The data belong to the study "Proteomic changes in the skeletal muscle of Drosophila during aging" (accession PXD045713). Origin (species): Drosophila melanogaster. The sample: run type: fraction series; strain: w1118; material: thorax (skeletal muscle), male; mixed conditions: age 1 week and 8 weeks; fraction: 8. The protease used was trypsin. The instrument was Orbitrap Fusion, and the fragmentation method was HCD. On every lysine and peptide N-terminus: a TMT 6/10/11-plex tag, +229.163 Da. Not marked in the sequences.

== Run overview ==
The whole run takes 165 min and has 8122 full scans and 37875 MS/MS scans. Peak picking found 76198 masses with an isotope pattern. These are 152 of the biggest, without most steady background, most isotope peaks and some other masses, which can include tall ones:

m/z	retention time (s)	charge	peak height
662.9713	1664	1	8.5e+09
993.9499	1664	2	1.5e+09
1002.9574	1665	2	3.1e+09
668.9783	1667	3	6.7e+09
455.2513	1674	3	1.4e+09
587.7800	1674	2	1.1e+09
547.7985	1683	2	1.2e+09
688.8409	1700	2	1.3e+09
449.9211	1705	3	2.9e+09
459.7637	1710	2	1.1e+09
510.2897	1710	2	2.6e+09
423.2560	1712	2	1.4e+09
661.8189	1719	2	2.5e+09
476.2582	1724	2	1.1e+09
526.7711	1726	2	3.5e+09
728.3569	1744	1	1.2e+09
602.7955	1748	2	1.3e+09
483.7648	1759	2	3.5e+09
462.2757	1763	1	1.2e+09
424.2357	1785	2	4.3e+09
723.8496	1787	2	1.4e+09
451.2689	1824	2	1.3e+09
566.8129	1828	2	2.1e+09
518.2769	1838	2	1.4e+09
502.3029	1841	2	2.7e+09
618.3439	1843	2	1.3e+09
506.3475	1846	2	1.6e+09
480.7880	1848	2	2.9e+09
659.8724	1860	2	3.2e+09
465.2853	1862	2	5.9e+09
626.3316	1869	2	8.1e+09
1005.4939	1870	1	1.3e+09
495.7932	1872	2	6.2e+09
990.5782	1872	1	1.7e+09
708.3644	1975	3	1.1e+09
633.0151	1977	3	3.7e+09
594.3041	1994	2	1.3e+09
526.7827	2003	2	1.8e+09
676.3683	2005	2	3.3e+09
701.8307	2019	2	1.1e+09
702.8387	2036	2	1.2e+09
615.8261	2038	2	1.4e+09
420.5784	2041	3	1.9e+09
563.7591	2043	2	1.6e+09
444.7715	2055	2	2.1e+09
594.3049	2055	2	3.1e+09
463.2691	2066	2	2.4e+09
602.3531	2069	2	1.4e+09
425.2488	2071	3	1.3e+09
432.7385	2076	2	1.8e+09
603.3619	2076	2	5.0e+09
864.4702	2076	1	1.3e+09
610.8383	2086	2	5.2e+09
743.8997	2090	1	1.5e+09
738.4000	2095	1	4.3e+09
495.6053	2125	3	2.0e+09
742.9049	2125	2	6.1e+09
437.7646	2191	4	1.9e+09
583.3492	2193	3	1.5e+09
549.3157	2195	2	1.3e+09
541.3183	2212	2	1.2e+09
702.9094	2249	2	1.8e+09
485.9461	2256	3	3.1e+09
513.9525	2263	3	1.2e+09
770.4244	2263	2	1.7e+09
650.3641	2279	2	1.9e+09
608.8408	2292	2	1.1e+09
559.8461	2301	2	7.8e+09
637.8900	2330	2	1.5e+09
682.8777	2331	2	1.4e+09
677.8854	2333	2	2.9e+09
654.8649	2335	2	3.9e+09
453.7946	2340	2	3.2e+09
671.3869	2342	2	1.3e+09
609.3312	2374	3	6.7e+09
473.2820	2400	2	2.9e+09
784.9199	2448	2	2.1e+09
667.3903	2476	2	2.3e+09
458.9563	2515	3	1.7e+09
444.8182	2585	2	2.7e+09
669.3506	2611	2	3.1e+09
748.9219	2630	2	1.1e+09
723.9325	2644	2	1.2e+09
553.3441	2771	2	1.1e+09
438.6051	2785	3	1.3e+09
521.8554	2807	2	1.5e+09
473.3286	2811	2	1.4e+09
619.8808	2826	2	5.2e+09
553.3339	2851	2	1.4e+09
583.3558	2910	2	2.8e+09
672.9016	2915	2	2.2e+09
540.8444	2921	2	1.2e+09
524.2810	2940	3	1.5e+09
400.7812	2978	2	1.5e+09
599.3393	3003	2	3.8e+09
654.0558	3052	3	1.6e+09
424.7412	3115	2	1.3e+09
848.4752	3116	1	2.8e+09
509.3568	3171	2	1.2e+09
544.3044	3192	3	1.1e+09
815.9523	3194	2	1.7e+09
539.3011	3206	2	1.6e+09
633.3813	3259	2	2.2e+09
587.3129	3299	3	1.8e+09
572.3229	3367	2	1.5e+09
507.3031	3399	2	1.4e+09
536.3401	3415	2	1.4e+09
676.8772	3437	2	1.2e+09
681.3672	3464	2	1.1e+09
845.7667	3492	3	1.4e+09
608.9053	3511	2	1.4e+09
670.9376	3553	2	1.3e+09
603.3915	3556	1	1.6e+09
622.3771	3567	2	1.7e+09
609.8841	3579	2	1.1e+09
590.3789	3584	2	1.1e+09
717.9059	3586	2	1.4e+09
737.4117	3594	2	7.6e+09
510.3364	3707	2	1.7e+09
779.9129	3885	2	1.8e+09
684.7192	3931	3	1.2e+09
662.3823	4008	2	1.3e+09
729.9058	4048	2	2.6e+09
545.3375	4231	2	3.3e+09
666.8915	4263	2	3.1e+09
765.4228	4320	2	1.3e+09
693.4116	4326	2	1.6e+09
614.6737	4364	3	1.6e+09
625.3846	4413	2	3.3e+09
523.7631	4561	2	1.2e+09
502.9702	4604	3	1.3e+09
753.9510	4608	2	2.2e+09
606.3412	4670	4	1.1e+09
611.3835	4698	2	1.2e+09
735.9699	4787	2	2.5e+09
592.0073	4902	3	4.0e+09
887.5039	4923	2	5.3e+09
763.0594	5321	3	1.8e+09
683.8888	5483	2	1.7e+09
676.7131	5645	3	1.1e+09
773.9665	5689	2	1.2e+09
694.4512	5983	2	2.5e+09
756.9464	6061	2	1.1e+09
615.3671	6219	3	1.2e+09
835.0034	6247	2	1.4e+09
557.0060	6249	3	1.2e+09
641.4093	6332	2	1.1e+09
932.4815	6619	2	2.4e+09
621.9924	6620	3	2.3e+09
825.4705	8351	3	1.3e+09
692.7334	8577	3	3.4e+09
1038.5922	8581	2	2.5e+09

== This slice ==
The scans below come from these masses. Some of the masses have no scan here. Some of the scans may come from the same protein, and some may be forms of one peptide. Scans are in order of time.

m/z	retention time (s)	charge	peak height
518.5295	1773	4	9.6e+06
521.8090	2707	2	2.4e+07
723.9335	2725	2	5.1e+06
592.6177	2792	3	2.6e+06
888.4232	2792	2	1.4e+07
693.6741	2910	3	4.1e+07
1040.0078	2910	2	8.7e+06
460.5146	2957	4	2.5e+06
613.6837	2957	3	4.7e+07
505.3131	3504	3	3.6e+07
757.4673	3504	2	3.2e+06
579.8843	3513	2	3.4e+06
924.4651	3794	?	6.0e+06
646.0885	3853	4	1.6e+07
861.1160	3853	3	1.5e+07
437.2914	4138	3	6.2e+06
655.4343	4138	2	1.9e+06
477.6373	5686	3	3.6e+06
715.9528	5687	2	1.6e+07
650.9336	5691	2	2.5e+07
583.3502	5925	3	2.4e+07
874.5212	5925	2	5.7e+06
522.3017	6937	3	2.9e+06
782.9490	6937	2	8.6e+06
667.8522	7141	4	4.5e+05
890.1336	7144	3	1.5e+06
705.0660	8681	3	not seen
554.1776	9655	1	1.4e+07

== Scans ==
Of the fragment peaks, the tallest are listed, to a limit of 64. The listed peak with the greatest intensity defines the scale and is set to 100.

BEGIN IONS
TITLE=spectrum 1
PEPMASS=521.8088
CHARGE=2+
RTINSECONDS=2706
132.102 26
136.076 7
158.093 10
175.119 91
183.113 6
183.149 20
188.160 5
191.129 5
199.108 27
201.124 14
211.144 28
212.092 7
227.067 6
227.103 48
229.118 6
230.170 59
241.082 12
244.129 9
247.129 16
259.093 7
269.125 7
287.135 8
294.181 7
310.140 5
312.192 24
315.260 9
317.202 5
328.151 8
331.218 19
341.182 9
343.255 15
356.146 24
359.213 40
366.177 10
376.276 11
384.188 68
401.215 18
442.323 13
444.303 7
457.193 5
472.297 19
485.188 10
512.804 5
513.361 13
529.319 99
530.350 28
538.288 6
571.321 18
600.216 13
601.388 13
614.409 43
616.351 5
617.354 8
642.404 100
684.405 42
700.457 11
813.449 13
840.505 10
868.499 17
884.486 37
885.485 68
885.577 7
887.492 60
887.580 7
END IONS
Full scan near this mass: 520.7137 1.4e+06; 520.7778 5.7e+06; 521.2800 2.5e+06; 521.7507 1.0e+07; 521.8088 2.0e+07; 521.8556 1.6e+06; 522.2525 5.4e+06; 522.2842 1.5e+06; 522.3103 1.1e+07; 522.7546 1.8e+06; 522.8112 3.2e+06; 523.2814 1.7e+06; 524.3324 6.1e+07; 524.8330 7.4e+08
Labelled peaks: 175.119 (y1+); 401.215 (y3+); 571.321 (y5+); 684.405 (y6+); 359.213 (b1+); 472.297 (b2+); 529.319 (b3+); 642.404 (b4+); 868.499 (b6+); 158.093 (y1-NH3+); 287.135 (y2-NH3+); 384.188 (y3-NH3+); 331.218 (a1+); 444.303 (a2+); 614.409 (a4+); 840.505 (a6+); 512.804 (parent-H2O++); 183.149 (int LP-CO); 199.108 (int PE-CO); 211.144 (int LP); 227.103 (int PE); 230.170 (intact tag)
Peptide: ELGLPER
Match confidence: 95%
From: DNA topoisomerase 2 (Top2, P15348)

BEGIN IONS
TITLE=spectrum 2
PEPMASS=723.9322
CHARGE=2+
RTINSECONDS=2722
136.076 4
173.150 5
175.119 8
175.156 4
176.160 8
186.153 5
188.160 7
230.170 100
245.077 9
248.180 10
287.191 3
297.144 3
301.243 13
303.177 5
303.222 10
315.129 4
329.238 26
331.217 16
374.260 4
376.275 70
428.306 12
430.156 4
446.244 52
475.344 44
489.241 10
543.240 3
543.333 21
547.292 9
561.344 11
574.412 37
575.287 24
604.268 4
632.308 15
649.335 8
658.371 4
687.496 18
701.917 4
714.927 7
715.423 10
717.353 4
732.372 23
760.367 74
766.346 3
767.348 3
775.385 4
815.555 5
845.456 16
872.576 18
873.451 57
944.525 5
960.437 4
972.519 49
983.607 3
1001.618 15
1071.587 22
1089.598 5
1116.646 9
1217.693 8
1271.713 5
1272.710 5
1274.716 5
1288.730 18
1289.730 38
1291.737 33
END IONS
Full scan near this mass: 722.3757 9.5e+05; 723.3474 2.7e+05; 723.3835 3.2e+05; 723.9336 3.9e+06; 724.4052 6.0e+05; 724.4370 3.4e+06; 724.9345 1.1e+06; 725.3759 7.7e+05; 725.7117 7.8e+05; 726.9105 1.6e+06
Labelled peaks: 376.275 (y1+); 475.344 (y2+); 574.412 (y3+); 687.496 (y4+); 815.555 (y5+); 872.576 (y6+); 1001.618 (y7+); 1116.646 (y8+); 331.217 (b1+); 446.244 (b2+); 575.287 (b3+); 632.308 (b4+); 760.367 (b5+); 873.451 (b6+); 972.519 (b7+); 1071.587 (b8+); 983.607 (y7-H2O+); 303.222 (a1+); 547.292 (a3+); 732.372 (a5+); 845.456 (a6+); 944.525 (a7+); 714.927 (parent-H2O++); 715.423 (parent-NH3++); 245.077 (int DE); 315.129 (int EGQ); 430.156 (int DEGQ); 230.170 (intact tag)
Peptide: TDEGQIVVK
Match confidence: 99%
From: non-specific serine/threonine protein kinase (Vps15, Q9VHH2)

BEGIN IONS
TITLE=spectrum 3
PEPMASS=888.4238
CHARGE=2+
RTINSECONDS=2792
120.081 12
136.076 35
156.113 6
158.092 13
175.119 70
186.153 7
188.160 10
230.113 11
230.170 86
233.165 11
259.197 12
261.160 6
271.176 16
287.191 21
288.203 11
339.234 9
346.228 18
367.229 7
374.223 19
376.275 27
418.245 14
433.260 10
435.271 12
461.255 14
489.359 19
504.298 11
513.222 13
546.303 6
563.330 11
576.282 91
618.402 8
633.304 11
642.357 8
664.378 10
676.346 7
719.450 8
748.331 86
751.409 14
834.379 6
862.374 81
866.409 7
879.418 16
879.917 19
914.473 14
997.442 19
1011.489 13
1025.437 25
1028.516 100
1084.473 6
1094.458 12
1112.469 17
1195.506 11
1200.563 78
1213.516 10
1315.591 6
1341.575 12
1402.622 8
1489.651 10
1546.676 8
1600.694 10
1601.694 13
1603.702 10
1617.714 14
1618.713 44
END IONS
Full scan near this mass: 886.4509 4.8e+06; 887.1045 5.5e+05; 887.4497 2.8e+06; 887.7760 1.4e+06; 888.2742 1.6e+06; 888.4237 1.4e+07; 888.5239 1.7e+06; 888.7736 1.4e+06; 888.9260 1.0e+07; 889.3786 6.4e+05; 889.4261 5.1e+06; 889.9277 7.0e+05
Labelled peaks: 175.119 (y1+); 288.203 (y2+); 435.271 (y3+); 563.330 (y4+); 664.378 (y5+); 751.409 (y6+); 914.473 (y7+); 1028.516 (y8+); 1200.563 (y10+); 1315.591 (y11+); 1402.622 (y12+); 1489.651 (y13+); 287.191 (b1+); 374.223 (b2+); 461.255 (b3+); 576.282 (b4+); 633.304 (b5+); 748.331 (b6+); 862.374 (b7+); 1025.437 (b8+); 1112.469 (b9+); 1213.516 (b10+); 1341.575 (b11+); 158.092 (y1-NH3+); 271.176 (y2-NH3+); 418.245 (y3-NH3+); 546.303 (y4-NH3+); 1011.489 (y8-NH3+); 1094.458 (b9-H2O+); 1195.506 (b10-H2O+); 259.197 (a1+); 346.228 (a2+); 433.260 (a3+); 834.379 (a7+); 997.442 (a8+); 1084.473 (a9+); 879.418 (parent-H2O++); 879.917 (parent-NH3++); 230.113 (int TQ); 233.165 (int FL-CO); 261.160 (int FL); 120.081 (immonium F); 136.076 (immonium Y); 230.170 (intact tag)
Peptide: GSSDGDNYSTQFLR
Match confidence: 99%
From: IP12379p (Q29QT8)

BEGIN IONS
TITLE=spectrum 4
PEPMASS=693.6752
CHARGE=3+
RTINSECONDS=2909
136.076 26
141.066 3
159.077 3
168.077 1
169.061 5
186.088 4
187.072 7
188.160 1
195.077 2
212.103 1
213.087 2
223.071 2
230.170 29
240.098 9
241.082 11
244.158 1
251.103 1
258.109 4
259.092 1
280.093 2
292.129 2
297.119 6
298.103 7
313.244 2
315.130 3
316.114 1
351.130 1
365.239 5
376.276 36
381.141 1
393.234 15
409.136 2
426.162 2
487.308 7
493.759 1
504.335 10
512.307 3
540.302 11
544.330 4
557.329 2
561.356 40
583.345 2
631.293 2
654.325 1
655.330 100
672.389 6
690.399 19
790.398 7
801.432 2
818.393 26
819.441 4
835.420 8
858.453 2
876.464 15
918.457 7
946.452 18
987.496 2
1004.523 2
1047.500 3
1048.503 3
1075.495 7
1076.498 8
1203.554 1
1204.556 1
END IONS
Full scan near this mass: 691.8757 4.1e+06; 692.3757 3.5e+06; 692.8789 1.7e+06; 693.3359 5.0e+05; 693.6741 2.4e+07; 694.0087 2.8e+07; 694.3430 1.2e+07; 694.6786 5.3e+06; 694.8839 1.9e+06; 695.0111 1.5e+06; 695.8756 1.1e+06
Labelled peaks: 376.276 (y1+); 504.335 (y2+); 561.356 (y3+); 690.399 (y4+); 819.441 (y5+); 876.464 (y6+); 1004.523 (y7+); 393.234 (b1+); 540.302 (b2+); 655.330 (b3+); 818.393 (b4+); 946.452 (b5+); 1075.495 (b6+); 1203.554 (b7+); 487.308 (y2-NH3+); 244.158 (y2-NH3++); 544.330 (y3-NH3+); 672.389 (y4-H2O+); 801.432 (y5-H2O+); 858.453 (y6-H2O+); 987.496 (y7-NH3+); 493.759 (y7-H2O++); 365.239 (a1+); 512.307 (a2+); 790.398 (a4+); 918.457 (a5+); 1047.500 (a6+); 159.077 (int GE-CO); 169.061 (int GE-H2O); 186.088 (int QG); 187.072 (int GE); 240.098 (int QE-H2O); 241.082 (int EE-H2O); 258.109 (int QE); 259.092 (int EE); 292.129 (int YQ); 297.119 (int EQG-H2O); 298.103 (int GEE-H2O); 315.130 (int EQG); 316.114 (int GEE); 136.076 (immonium Y); 230.170 (intact tag); 1048.503 (a6+ 13C); 1076.498 (b6+ 13C); 1204.556 (b7+ 13C)
Peptide: YFDYQEQGEEGQK
Match confidence: 99%
From: Actin-related protein 2/3 complex subunit 2 (Arpc2, Q9VIM5)

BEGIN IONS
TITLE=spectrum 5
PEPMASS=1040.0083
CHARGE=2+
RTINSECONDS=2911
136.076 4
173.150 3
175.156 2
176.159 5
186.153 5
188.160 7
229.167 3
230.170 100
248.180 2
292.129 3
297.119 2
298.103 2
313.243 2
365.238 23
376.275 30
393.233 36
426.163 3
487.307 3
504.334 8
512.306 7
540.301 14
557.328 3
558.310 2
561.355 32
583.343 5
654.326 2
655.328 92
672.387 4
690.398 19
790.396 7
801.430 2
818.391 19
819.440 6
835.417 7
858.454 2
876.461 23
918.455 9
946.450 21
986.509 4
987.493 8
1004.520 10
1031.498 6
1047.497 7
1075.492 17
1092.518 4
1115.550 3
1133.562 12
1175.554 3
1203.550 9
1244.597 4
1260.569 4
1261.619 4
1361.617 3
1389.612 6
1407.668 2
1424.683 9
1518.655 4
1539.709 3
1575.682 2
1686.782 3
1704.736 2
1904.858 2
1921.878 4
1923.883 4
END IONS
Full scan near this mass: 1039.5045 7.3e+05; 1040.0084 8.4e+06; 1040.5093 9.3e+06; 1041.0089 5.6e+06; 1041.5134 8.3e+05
The same neutral mass as scan 4, at another charge and at about the same time. Recurring here: scan 4's b7+, y1+, y2+, y3+, y4+, y5+, y6+ and y7+.
Labelled peaks: 376.275 (y1+); 504.334 (y2+); 561.355 (y3+); 690.398 (y4+); 819.440 (y5+); 876.461 (y6+); 1004.520 (y7+); 1133.562 (y8+); 1261.619 (y9+); 1424.683 (y10+); 1539.709 (y11+); 1686.782 (y12+); 393.233 (b1+); 540.301 (b2+); 655.328 (b3+); 818.391 (b4+); 946.450 (b5+); 1075.492 (b6+); 1203.550 (b7+); 1260.569 (b8+); 1389.612 (b9+); 1518.655 (b10+); 1575.682 (b11+); 487.307 (y2-NH3+); 672.387 (y4-H2O+); 801.430 (y5-H2O+); 858.454 (y6-H2O+); 986.509 (y7-H2O+); 987.493 (y7-NH3+); 1115.550 (y8-H2O+); 1244.597 (y9-NH3+); 1407.668 (y10-NH3+); 365.238 (a1+); 512.306 (a2+); 790.396 (a4+); 918.455 (a5+); 1047.497 (a6+); 1175.554 (a7+); 1361.617 (a9+); 1031.498 (parent-NH3++); 292.129 (int YQ); 426.163 (int FDY); 136.076 (immonium Y); 230.170 (intact tag)
Peptide: YFDYQEQGEEGQK
Match confidence: 99%
From: Actin-related protein 2/3 complex subunit 2 (Arpc2, Q9VIM5)

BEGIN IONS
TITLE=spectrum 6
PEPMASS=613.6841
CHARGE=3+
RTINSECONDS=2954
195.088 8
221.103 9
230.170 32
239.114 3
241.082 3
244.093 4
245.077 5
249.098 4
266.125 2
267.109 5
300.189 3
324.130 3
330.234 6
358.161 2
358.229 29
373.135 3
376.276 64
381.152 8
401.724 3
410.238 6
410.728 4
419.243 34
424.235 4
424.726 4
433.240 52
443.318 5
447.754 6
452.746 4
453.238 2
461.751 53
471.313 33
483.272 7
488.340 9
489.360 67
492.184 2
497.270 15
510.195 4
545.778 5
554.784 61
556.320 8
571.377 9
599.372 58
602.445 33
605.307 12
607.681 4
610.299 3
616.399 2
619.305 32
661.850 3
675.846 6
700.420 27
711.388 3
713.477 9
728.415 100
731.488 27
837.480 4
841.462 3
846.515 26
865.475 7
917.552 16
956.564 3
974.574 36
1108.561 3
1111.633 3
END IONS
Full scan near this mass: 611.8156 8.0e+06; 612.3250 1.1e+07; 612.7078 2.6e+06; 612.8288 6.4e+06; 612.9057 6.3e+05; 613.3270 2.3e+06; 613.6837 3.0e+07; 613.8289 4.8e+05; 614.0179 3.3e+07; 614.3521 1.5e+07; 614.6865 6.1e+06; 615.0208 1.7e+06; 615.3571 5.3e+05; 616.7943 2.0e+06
Labelled peaks: 376.276 (y1+); 489.360 (y2+); 602.445 (y3+); 731.488 (y4+); 846.515 (y5+); 917.552 (y6+); 974.574 (y7+); 1111.633 (y8+); 556.320 (y8++); 358.229 (b1+); 471.313 (b2+); 599.372 (b3+); 728.415 (b4+); 865.475 (b5+); 433.240 (b5++); 461.751 (b6++); 497.270 (b7++); 1108.561 (b8+); 554.784 (b8++); 619.305 (b9++); 675.846 (b10++); 713.477 (y4-H2O+); 956.564 (y7-H2O+); 711.388 (b4-NH3+); 424.235 (b5-H2O++); 424.726 (b5-NH3++); 452.746 (b6-H2O++); 453.238 (b6-NH3++); 545.778 (b8-H2O++); 610.299 (b9-H2O++); 330.234 (a1+); 443.318 (a2+); 571.377 (a3+); 700.420 (a4+); 837.480 (a5+); 607.681 (parent-H2O+++); 195.088 (int HG); 239.114 (int EH-CO); 244.093 (int GAD); 245.077 (int DE); 249.098 (int EH-H2O); 266.125 (int HGA); 267.109 (int EH); 324.130 (int EHG); 358.161 (int DEL); 373.135 (int GADE); 381.152 (int HGAD); 230.170 (intact tag)
Peptide: QLQEHGADELLK
Match confidence: 99%
From: Actin-related protein 2/3 complex subunit 2 (Arpc2, Q9VIM5)

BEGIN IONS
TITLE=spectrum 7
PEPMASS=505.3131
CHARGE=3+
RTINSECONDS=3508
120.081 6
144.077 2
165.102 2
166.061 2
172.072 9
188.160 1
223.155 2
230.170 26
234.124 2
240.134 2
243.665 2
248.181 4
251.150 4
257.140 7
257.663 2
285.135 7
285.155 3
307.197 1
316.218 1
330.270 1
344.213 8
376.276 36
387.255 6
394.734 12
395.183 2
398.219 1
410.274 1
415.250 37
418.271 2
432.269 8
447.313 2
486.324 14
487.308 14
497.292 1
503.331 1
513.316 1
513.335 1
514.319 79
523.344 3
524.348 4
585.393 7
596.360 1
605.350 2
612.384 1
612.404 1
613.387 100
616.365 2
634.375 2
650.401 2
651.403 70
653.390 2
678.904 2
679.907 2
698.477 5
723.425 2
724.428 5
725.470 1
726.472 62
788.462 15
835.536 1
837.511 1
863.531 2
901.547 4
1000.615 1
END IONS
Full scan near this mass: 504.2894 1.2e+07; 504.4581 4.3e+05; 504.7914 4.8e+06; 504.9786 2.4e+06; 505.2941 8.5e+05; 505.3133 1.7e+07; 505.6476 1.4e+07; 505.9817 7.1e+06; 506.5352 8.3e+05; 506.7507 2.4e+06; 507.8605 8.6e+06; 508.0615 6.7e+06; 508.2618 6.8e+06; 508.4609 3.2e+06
Labelled peaks: 376.276 (y1+); 651.403 (y3+); 788.462 (y4+); 394.734 (y4++); 901.547 (y5+); 1000.615 (y6+); 344.213 (b1+); 415.250 (b2+); 514.319 (b3+); 613.387 (b4+); 726.472 (b5+); 863.531 (b6+); 432.269 (b6++); 487.308 (y2-NH3+); 634.375 (y3-NH3+); 497.292 (b3-NH3+); 596.360 (b4-NH3+); 316.218 (a1+); 387.255 (a2+); 486.324 (a3+); 585.393 (a4+); 698.477 (a5+); 835.536 (a6+); 223.155 (int LH-CO); 251.150 (int LH); 257.140 (int HF-CO); 285.135 (int HF); 398.219 (int LHF); 120.081 (immonium F); 230.170 (intact tag)
Peptide: NAVVLHFQK
Match confidence: 99%
From: FMRFamide-related peptides (FMRFa, P10552)

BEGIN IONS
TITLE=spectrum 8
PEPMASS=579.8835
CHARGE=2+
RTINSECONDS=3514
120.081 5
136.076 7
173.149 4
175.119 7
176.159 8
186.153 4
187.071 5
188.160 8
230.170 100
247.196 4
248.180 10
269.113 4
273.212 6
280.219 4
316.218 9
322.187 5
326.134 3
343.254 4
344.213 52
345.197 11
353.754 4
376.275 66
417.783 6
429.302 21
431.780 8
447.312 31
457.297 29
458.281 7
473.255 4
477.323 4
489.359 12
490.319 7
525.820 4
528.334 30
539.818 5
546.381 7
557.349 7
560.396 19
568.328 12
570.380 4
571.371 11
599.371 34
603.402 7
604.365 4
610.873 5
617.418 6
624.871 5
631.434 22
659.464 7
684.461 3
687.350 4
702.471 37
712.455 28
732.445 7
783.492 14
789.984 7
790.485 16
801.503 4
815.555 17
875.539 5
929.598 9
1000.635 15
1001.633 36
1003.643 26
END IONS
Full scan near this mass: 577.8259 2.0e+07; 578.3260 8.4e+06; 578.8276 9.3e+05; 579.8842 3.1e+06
Labelled peaks: 376.275 (y1+); 447.312 (y2+); 560.396 (y3+); 631.434 (y4+); 316.218 (y4++); 702.471 (y5+); 815.555 (y6+); 344.213 (b1+); 457.297 (b2+); 528.334 (b3+); 599.371 (b4+); 712.455 (b5+); 783.492 (b6+); 429.302 (a2+); 684.461 (a5+); 571.371 (parent-NH3++); 230.170 (intact tag)
Peptide: NIAALAK
Match confidence: 99%
From: non-specific serine/threonine protein kinase (Vps15, Q9VHH2)

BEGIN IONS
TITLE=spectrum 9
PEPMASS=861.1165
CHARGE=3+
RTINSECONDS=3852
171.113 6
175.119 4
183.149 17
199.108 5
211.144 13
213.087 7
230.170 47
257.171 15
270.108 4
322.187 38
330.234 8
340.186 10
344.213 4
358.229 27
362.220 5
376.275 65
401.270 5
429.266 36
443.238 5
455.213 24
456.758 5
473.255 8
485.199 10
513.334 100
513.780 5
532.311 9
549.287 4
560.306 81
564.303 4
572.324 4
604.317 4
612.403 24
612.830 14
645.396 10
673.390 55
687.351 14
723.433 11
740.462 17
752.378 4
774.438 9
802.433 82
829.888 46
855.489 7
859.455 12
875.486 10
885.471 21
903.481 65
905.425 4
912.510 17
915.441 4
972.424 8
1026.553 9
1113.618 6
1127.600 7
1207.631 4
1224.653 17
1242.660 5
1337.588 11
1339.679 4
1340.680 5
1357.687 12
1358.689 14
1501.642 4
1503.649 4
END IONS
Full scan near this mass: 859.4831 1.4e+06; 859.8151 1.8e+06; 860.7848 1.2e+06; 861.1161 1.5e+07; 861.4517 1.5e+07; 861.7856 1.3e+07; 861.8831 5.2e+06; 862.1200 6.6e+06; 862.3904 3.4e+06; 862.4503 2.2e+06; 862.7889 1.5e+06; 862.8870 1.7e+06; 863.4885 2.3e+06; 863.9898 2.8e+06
Labelled peaks: 376.275 (y1+); 513.334 (y2+); 257.171 (y2++); 612.403 (y3+); 740.462 (y4+); 855.489 (y5+); 912.510 (y6+); 456.758 (y6++); 1026.553 (y7+); 513.780 (y7++); 1127.600 (y8+); 564.303 (y8++); 1224.653 (y9+); 612.830 (y9++); 1339.679 (y10+); 358.229 (b1+); 429.266 (b2+); 560.306 (b3+); 673.390 (b4+); 802.433 (b5+); 903.481 (b6+); 1113.618 (b8+); 1242.660 (b9+); 1357.687 (b10+); 723.433 (y4-NH3+); 362.220 (y4-NH3++); 1207.631 (y9-NH3+); 604.317 (y9-NH3++); 885.471 (b6-H2O+); 330.234 (a1+); 401.270 (a2+); 532.311 (a3+); 645.396 (a4+); 774.438 (a5+); 875.486 (a6+); 171.113 (int TP-CO); 183.149 (int PL-CO); 199.108 (int TP); 211.144 (int PL); 213.087 (int DP); 340.186 (int PLE); 455.213 (int PLED); 485.199 (int PTNGD); 230.170 (intact tag); 1340.680 (y10+ 13C); 1358.689 (b10+ 13C)
Peptide: QAMIETPLEDPTNGDQVHK
Match confidence: 99%
From: V-type proton ATPase subunit a (Vha100-1, Q9XZ10)

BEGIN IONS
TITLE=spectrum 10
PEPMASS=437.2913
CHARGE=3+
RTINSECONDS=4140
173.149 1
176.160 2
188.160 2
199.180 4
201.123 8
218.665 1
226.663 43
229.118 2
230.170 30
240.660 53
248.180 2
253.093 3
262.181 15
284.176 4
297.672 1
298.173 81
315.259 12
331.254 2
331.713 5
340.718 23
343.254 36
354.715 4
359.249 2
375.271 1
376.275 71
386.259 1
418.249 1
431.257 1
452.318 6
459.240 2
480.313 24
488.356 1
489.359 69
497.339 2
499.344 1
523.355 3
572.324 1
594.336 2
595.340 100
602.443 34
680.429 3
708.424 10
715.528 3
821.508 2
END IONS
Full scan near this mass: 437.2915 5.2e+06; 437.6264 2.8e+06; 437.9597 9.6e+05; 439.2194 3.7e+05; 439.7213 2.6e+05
Labelled peaks: 376.275 (y1+); 489.359 (y2+); 602.443 (y3+); 715.528 (y4+); 343.254 (b1+); 480.313 (b2+); 240.660 (b2++); 595.340 (b3+); 298.173 (b3++); 708.424 (b4+); 354.715 (b4++); 821.508 (b5+); 359.249 (y1-NH3+); 315.259 (a1+); 452.318 (a2+); 680.429 (a4+); 201.123 (int DI-CO); 229.118 (int DI); 253.093 (int HD); 230.170 (intact tag)
Peptide: LHDILIK
Match confidence: 99%
From: Probable arginine--tRNA ligase, cytoplasmic (ArgRS, Q9VXN4)

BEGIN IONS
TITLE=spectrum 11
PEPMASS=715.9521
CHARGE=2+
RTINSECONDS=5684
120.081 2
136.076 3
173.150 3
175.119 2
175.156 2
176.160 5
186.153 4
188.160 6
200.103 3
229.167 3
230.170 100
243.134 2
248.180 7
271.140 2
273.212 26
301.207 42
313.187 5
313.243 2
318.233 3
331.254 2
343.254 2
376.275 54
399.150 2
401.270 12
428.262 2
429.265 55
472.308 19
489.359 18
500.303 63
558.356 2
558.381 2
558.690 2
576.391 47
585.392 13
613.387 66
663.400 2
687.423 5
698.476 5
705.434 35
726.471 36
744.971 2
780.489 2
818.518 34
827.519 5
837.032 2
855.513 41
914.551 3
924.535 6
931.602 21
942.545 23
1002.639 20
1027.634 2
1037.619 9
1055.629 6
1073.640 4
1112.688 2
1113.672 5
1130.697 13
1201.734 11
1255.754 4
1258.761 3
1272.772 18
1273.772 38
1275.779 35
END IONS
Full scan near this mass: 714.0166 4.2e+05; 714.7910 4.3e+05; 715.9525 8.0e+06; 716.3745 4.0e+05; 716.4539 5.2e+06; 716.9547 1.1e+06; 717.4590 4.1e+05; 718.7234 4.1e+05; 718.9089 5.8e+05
Labelled peaks: 376.275 (y1+); 489.359 (y2+); 576.391 (y3+); 705.434 (y4+); 818.518 (y5+); 931.602 (y6+); 1002.639 (y7+); 1130.697 (y8+); 301.207 (b1+); 429.265 (b2+); 500.303 (b3+); 613.387 (b4+); 726.471 (b5+); 855.513 (b6+); 942.545 (b7+); 1055.629 (b8+); 558.381 (y3-H2O+); 687.423 (y4-H2O+); 1112.688 (y8-H2O+); 1113.672 (y8-NH3+); 924.535 (b7-H2O+); 1037.619 (b8-H2O+); 273.212 (a1+); 401.270 (a2+); 472.308 (a3+); 585.392 (a4+); 698.476 (a5+); 827.519 (a6+); 914.551 (a7+); 1027.634 (a8+); 200.103 (int QA); 243.134 (int LE); 313.187 (int QAL); 230.170 (intact tag)
Peptide: AQALLESLK
Match confidence: 99%
From: Eukaryotic translation initiation factor 5B (eIF5B, Q9NJH7)

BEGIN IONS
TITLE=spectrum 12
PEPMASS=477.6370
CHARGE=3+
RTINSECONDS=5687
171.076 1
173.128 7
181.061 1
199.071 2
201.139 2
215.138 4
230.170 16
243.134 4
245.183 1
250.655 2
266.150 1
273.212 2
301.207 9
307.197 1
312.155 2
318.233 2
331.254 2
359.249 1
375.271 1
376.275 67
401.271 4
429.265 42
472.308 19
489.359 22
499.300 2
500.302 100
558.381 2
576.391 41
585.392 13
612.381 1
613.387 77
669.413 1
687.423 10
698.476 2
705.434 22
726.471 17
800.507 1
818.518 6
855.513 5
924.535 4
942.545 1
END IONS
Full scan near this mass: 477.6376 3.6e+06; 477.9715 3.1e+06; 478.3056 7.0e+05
The same neutral mass as scan 11, in a different charge state and at about the same time. Recurring here: scan 11's b5+, b6+, b7+, y1+, y2+, y3+, y4+ and y5+.
Labelled peaks: 376.275 (y1+); 489.359 (y2+); 245.183 (y2++); 576.391 (y3+); 705.434 (y4+); 818.518 (y5+); 301.207 (b1+); 429.265 (b2+); 500.302 (b3+); 613.387 (b4+); 726.471 (b5+); 855.513 (b6+); 942.545 (b7+); 359.249 (y1-NH3+); 558.381 (y3-H2O+); 687.423 (y4-H2O+); 800.507 (y5-H2O+); 924.535 (b7-H2O+); 273.212 (a1+); 401.271 (a2+); 472.308 (a3+); 585.392 (a4+); 698.476 (a5+); 215.138 (int LE-CO); 243.134 (int LE); 230.170 (intact tag)
Peptide: AQALLESLK
Match confidence: 99%
From: Eukaryotic translation initiation factor 5B (eIF5B, Q9NJH7)

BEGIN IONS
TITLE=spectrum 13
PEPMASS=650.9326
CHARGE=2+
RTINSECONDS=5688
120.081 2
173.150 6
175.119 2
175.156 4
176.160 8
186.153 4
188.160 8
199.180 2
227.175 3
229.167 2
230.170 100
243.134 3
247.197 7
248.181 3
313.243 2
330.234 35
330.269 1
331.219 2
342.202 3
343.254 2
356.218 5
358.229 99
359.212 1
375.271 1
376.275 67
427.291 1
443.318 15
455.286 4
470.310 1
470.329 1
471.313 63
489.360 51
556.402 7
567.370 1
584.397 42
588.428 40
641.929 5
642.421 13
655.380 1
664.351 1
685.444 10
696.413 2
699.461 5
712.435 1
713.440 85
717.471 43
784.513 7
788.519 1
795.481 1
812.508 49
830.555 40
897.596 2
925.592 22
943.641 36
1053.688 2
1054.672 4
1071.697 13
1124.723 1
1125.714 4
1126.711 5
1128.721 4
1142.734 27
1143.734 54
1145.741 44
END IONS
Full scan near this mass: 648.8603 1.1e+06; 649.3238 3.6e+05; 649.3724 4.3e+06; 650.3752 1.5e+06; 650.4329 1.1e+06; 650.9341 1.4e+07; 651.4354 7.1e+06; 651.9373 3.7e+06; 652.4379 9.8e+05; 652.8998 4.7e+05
Labelled peaks: 376.275 (y1+); 489.360 (y2+); 588.428 (y3+); 717.471 (y4+); 830.555 (y5+); 943.641 (y6+); 358.229 (b1+); 471.313 (b2+); 584.397 (b3+); 713.440 (b4+); 812.508 (b5+); 925.592 (b6+); 699.461 (y4-H2O+); 567.370 (b3-NH3+); 696.413 (b4-NH3+); 795.481 (b5-NH3+); 330.234 (a1+); 443.318 (a2+); 556.402 (a3+); 685.444 (a4+); 784.513 (a5+); 897.596 (a6+); 641.929 (parent-H2O++); 642.421 (parent-NH3++); 199.180 (int LL-CO); 227.175 (int LL); 243.134 (int LE); 342.202 (int LEV); 356.218 (int LLE); 455.286 (int LLEV); 230.170 (intact tag)
Peptide: QLLEVLK
Match confidence: 99%
From: DNA topoisomerase 2 (Top2, P15348)

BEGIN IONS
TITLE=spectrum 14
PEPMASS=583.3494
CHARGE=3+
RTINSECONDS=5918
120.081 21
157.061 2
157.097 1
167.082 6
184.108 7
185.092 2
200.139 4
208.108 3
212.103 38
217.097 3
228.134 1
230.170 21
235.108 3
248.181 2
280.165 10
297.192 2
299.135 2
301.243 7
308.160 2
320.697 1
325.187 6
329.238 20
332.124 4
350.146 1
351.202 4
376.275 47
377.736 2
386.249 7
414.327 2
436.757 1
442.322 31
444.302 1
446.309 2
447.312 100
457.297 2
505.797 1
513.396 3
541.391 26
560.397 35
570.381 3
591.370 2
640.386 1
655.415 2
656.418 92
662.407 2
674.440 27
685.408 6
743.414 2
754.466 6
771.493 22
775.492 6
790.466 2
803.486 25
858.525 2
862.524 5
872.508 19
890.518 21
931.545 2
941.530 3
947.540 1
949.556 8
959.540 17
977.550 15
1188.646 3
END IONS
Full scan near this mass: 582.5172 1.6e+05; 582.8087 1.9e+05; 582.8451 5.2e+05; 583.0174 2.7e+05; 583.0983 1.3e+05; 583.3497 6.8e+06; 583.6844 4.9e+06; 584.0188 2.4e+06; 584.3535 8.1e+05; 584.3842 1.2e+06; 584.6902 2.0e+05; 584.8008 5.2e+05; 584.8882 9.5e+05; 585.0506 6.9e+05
Labelled peaks: 376.275 (y1+); 447.312 (y2+); 560.397 (y3+); 674.440 (y4+); 771.493 (y5+); 386.249 (y5++); 858.525 (y6+); 329.238 (b1+); 442.322 (b2+); 541.391 (b3+); 656.418 (b4+); 803.486 (b5+); 890.518 (b6+); 977.550 (b7+); 1188.646 (b9+); 754.466 (y5-NH3+); 377.736 (y5-NH3++); 872.508 (b6-H2O+); 959.540 (b7-H2O+); 301.243 (a1+); 414.327 (a2+); 513.396 (a3+); 775.492 (a5+); 862.524 (a6+); 949.556 (a7+); 157.097 (int SP-CO); 167.082 (int SP-H2O); 184.108 (int PN-CO); 185.092 (int SP); 200.139 (int NI-CO); 212.103 (int PN); 217.097 (int FS-H2O); 228.134 (int NI); 235.108 (int FS); 299.135 (int SPN); 325.187 (int PNI); 120.081 (immonium F); 230.170 (intact tag)
Peptide: VLVDFSSPNIAK
Match confidence: 99%
From: Probable arginine--tRNA ligase, cytoplasmic (ArgRS, Q9VXN4)

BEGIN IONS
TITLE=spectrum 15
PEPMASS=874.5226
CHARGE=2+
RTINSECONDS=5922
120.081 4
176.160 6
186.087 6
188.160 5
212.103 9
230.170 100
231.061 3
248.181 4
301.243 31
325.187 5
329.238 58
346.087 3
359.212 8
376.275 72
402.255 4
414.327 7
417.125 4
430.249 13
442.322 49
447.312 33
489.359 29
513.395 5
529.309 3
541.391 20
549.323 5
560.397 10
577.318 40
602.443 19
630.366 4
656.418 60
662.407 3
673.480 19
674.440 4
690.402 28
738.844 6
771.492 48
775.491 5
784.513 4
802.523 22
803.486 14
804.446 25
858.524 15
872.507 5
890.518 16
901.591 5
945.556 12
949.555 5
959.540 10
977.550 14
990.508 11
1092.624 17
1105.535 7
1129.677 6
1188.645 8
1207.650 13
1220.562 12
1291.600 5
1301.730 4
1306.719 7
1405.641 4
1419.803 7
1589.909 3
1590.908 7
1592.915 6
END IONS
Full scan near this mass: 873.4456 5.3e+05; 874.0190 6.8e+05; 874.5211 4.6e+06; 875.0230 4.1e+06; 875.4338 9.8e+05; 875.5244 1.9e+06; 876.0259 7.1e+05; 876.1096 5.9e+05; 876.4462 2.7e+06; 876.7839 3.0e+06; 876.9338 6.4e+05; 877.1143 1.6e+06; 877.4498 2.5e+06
Same neutral mass as scan 14, at another charge and at about the same time. Shared peaks include scan 14's b7+, b9+, y1+, y2+, y3+, y4+, y5+ and y6+.
Labelled peaks: 376.275 (y1+); 447.312 (y2+); 560.397 (y3+); 674.440 (y4+); 771.492 (y5+); 858.524 (y6+); 945.556 (y7+); 1092.624 (y8+); 1207.650 (y9+); 1306.719 (y10+); 1419.803 (y11+); 329.238 (b1+); 442.322 (b2+); 541.391 (b3+); 656.418 (b4+); 803.486 (b5+); 890.518 (b6+); 977.550 (b7+); 1188.645 (b9+); 1301.730 (b10+); 872.507 (b6-H2O+); 959.540 (b7-H2O+); 301.243 (a1+); 414.327 (a2+); 513.395 (a3+); 775.491 (a5+); 949.555 (a7+); 212.103 (int PN); 325.187 (int PNI); 120.081 (immonium F); 230.170 (intact tag)
Peptide: VLVDFSSPNIAK
Match confidence: 99%
From: Probable arginine--tRNA ligase, cytoplasmic (ArgRS, Q9VXN4)

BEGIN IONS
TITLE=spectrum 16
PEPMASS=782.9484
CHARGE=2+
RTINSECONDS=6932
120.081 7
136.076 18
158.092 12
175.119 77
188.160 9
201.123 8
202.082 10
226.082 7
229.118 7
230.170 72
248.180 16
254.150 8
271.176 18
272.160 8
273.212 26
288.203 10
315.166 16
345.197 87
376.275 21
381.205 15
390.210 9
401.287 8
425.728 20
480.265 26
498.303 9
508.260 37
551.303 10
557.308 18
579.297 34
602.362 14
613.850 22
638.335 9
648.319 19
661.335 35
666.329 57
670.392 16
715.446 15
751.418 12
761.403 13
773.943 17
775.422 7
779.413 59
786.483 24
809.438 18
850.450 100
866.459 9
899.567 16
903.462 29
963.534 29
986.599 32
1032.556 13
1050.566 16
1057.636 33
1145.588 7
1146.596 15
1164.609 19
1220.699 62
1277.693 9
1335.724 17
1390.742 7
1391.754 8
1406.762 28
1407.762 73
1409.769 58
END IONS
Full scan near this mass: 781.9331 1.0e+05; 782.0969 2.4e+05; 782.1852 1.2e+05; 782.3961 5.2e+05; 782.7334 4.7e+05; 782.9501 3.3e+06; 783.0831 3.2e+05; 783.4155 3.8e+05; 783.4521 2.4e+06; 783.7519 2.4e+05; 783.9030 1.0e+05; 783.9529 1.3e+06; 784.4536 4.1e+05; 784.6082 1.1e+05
Labelled peaks: 175.119 (y1+); 288.203 (y2+); 401.287 (y3+); 602.362 (y5+); 715.446 (y6+); 786.483 (y7+); 899.567 (y8+); 986.599 (y9+); 1057.636 (y10+); 1220.699 (y11+); 345.197 (b1+); 508.260 (b2+); 579.297 (b3+); 666.329 (b4+); 779.413 (b5+); 850.450 (b6+); 963.534 (b7+); 1050.566 (b8+); 1164.609 (b9+); 1277.693 (b10+); 158.092 (y1-NH3+); 271.176 (y2-NH3+); 498.303 (y4-NH3+); 648.319 (b4-H2O+); 761.403 (b5-H2O+); 1032.556 (b8-H2O+); 1146.596 (b9-H2O+); 480.265 (a2+); 551.303 (a3+); 638.335 (a4+); 751.418 (a5+); 773.943 (parent-H2O++); 201.123 (int SL); 202.082 (int SN); 254.150 (int ASL-H2O); 272.160 (int ASL); 315.166 (int LSN); 136.076 (immonium Y); 230.170 (intact tag)
Peptide: DYASLALSNLLR
Match confidence: 99%
From: Probable arginine--tRNA ligase, cytoplasmic (ArgRS, Q9VXN4)

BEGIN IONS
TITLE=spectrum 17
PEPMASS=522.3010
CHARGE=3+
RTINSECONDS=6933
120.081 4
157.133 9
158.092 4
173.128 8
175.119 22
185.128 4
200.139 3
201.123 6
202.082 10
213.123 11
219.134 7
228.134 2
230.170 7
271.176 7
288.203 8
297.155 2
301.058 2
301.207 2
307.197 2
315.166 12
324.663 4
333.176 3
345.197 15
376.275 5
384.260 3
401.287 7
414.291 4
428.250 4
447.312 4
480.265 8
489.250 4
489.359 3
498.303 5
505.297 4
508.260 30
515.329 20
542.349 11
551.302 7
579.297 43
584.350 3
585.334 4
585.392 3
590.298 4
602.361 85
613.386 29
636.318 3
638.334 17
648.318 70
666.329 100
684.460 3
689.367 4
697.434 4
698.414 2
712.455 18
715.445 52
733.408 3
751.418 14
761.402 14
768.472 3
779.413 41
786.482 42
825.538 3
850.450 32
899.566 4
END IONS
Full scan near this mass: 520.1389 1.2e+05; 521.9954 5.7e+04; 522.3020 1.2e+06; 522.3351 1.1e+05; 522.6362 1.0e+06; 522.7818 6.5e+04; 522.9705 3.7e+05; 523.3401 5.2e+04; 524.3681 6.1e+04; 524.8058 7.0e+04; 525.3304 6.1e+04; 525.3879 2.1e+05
Same neutral mass as scan 16, at another charge and at about the same time. The peaks in common include that scan's b6+, y1+, y2+, y3+, y5+, y6+, y7+ and y8+.
Labelled peaks: 175.119 (y1+); 288.203 (y2+); 401.287 (y3+); 515.329 (y4+); 602.361 (y5+); 715.445 (y6+); 786.482 (y7+); 899.566 (y8+); 345.197 (b1+); 508.260 (b2+); 579.297 (b3+); 666.329 (b4+); 779.413 (b5+); 850.450 (b6+); 158.092 (y1-NH3+); 271.176 (y2-NH3+); 384.260 (y3-NH3+); 498.303 (y4-NH3+); 584.350 (y5-H2O+); 585.334 (y5-NH3+); 697.434 (y6-H2O+); 698.414 (y6-NH3+); 768.472 (y7-H2O+); 648.318 (b4-H2O+); 761.402 (b5-H2O+); 480.265 (a2+); 551.302 (a3+); 638.334 (a4+); 751.418 (a5+); 157.133 (int LA-CO); 173.128 (int SL-CO); 185.128 (int LA); 200.139 (int NL-CO); 201.123 (int SL); 202.082 (int SN); 228.134 (int NL); 297.155 (int LSN-H2O); 315.166 (int LSN); 428.250 (int LSNL); 230.170 (intact tag)
Peptide: DYASLALSNLLR
Match confidence: 99%
From: Probable arginine--tRNA ligase, cytoplasmic (ArgRS, Q9VXN4)

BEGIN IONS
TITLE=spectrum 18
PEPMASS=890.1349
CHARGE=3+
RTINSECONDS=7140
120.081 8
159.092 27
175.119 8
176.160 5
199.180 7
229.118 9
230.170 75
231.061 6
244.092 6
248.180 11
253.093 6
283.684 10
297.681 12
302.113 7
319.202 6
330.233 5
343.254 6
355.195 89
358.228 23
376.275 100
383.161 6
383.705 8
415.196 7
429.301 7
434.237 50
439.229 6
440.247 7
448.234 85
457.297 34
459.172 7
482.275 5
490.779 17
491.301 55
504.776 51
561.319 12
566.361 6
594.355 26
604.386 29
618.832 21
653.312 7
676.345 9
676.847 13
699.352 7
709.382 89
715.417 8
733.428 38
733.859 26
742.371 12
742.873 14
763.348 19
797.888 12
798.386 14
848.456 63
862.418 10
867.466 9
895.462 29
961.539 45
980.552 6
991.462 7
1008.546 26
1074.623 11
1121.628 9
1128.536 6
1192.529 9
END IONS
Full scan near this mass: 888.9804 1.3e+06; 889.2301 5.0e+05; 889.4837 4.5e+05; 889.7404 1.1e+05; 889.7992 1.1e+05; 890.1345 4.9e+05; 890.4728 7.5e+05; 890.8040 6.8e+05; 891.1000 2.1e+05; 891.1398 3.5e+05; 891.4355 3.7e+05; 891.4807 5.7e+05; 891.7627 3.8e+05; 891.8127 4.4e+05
Labelled peaks: 376.275 (y1+); 491.301 (y2+); 604.386 (y3+); 733.428 (y4+); 848.456 (y5+); 961.539 (y6+); 1074.623 (y7+); 358.228 (b1+); 457.297 (b2+); 594.355 (b3+); 297.681 (b3++); 709.382 (b4+); 355.195 (b4++); 895.462 (b5+); 448.234 (b5++); 1008.546 (b6+); 504.776 (b6++); 1121.628 (b7+); 561.319 (b7++); 618.832 (b8++); 676.345 (b9++); 733.859 (b10++); 797.888 (b11++); 715.417 (y4-H2O+); 439.229 (b5-H2O++); 330.233 (a1+); 429.301 (a2+); 566.361 (a3+); 867.466 (a5+); 980.552 (a6+); 229.118 (int LD); 231.061 (int DD); 244.092 (int DQ); 253.093 (int HD); 302.113 (int DW); 415.196 (int DWL); 459.172 (int LDDD); 159.092 (immonium W); 230.170 (intact tag); 676.847 (b9++ 13C); 798.386 (b11++ 13C)
Peptide: QVHDWLLDDDQLLDEIDK
Match confidence: 99%
From: FI18181p1 (CG6522-RA, H1UUM7)

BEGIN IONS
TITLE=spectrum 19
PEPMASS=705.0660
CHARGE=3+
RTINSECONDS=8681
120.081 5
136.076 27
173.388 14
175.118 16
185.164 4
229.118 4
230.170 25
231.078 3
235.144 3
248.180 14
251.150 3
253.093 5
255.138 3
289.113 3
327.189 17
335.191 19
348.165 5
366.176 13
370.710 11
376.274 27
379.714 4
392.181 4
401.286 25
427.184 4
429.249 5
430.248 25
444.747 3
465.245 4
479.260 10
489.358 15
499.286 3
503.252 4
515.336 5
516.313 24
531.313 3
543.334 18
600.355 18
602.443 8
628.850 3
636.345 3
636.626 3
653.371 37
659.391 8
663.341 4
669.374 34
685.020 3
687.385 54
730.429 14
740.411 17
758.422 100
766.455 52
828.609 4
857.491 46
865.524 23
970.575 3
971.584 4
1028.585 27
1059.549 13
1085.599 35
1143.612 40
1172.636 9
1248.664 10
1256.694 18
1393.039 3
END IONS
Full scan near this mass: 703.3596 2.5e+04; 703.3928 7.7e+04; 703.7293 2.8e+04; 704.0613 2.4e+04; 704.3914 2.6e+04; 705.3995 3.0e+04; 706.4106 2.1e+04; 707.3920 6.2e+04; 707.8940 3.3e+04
Labelled peaks: 175.118 (y1+); 401.286 (y3+); 516.313 (y4+); 653.371 (y5+); 327.189 (y5++); 766.455 (y6+); 865.524 (y7+); 1028.585 (y8+); 1143.612 (y9+); 1256.694 (y10+); 628.850 (y10++); 430.248 (b2+); 543.334 (b3+); 600.355 (b4+); 687.385 (b5+); 758.422 (b6+); 857.491 (b7+); 970.575 (b8+); 1085.599 (b9+); 1248.664 (b10+); 499.286 (y4-NH3+); 636.345 (y5-NH3+); 669.374 (b5-H2O+); 740.411 (b6-H2O+); 515.336 (a3+); 659.391 (a5+); 730.429 (a6+); 229.118 (int LD); 251.150 (int LH); 253.093 (int HD); 366.176 (int LHD); 392.181 (int LDY); 465.245 (int VLHD); 479.260 (int LHDI); 136.076 (immonium Y); 230.170 (intact tag); 971.584 (b8+ 13C)
Peptide: AEIGSAVLDYVLHDIIR
Match confidence: 99%
From: Protein DOP1 homolog (CG15099, A1ZBE8)

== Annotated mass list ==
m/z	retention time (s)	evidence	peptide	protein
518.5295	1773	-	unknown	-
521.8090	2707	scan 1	ELGLPER	Top2
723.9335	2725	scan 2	TDEGQIVVK	Vps15
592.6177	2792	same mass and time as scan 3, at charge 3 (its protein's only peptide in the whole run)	GSSDGDNYSTQFLR	IP12379p (Q29QT8) (rests on one peptide)
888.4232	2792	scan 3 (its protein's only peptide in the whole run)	GSSDGDNYSTQFLR	IP12379p (Q29QT8) (rests on one peptide)
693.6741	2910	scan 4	YFDYQEQGEEGQK	Arpc2
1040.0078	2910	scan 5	YFDYQEQGEEGQK	Arpc2
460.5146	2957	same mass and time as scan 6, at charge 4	QLQEHGADELLK	Arpc2
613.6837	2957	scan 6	QLQEHGADELLK	Arpc2
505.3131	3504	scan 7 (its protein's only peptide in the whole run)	NAVVLHFQK	FMRFa (rests on one peptide)
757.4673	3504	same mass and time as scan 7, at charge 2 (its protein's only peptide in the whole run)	NAVVLHFQK	FMRFa (rests on one peptide)
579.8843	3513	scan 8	NIAALAK	Vps15
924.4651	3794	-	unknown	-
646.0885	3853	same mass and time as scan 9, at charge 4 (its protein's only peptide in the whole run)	QAMIETPLEDPTNGDQVHK	Vha100-1 (rests on one peptide)
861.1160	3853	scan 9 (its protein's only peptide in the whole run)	QAMIETPLEDPTNGDQVHK	Vha100-1 (rests on one peptide)
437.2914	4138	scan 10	LHDILIK	ArgRS
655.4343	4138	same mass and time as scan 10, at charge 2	LHDILIK	ArgRS
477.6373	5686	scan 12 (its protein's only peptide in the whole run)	AQALLESLK	eIF5B (rests on one peptide)
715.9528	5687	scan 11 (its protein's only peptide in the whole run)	AQALLESLK	eIF5B (rests on one peptide)
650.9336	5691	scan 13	QLLEVLK	Top2
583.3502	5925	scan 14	VLVDFSSPNIAK	ArgRS
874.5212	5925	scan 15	VLVDFSSPNIAK	ArgRS
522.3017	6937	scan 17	DYASLALSNLLR	ArgRS
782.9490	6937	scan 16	DYASLALSNLLR	ArgRS
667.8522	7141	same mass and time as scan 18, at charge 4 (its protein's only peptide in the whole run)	QVHDWLLDDDQLLDEIDK	FI18181p1 (H1UUM7) (rests on one peptide)
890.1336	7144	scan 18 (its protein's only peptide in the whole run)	QVHDWLLDDDQLLDEIDK	FI18181p1 (H1UUM7) (rests on one peptide)
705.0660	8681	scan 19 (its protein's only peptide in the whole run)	AEIGSAVLDYVLHDIIR	CG15099 (rests on one peptide)
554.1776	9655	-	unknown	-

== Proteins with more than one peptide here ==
- Scans 1 and 13: 2 peptides of DNA topoisomerase 2 (Top2, P15348). These scans cover residues 317-323 and 657-663 of its 1447 residues.
- Scans 2 and 8: 2 peptides of non-specific serine/threonine protein kinase (Vps15, Q9VHH2). These scans cover residues 47-55 and 505-511 of its 1342 residues.
- Scans 4, 5 and 6: 2 peptides of Actin-related protein 2/3 complex subunit 2 (Arpc2, Q9VIM5). These scans cover residues 66-77 and 128-140 of its 301 residues.
- Scans 10, 14, 15, 16 and 17: 3 peptides of Probable arginine--tRNA ligase, cytoplasmic (ArgRS, Q9VXN4). These scans cover residues 174-185, 198-209 and 587-593 of its 665 residues.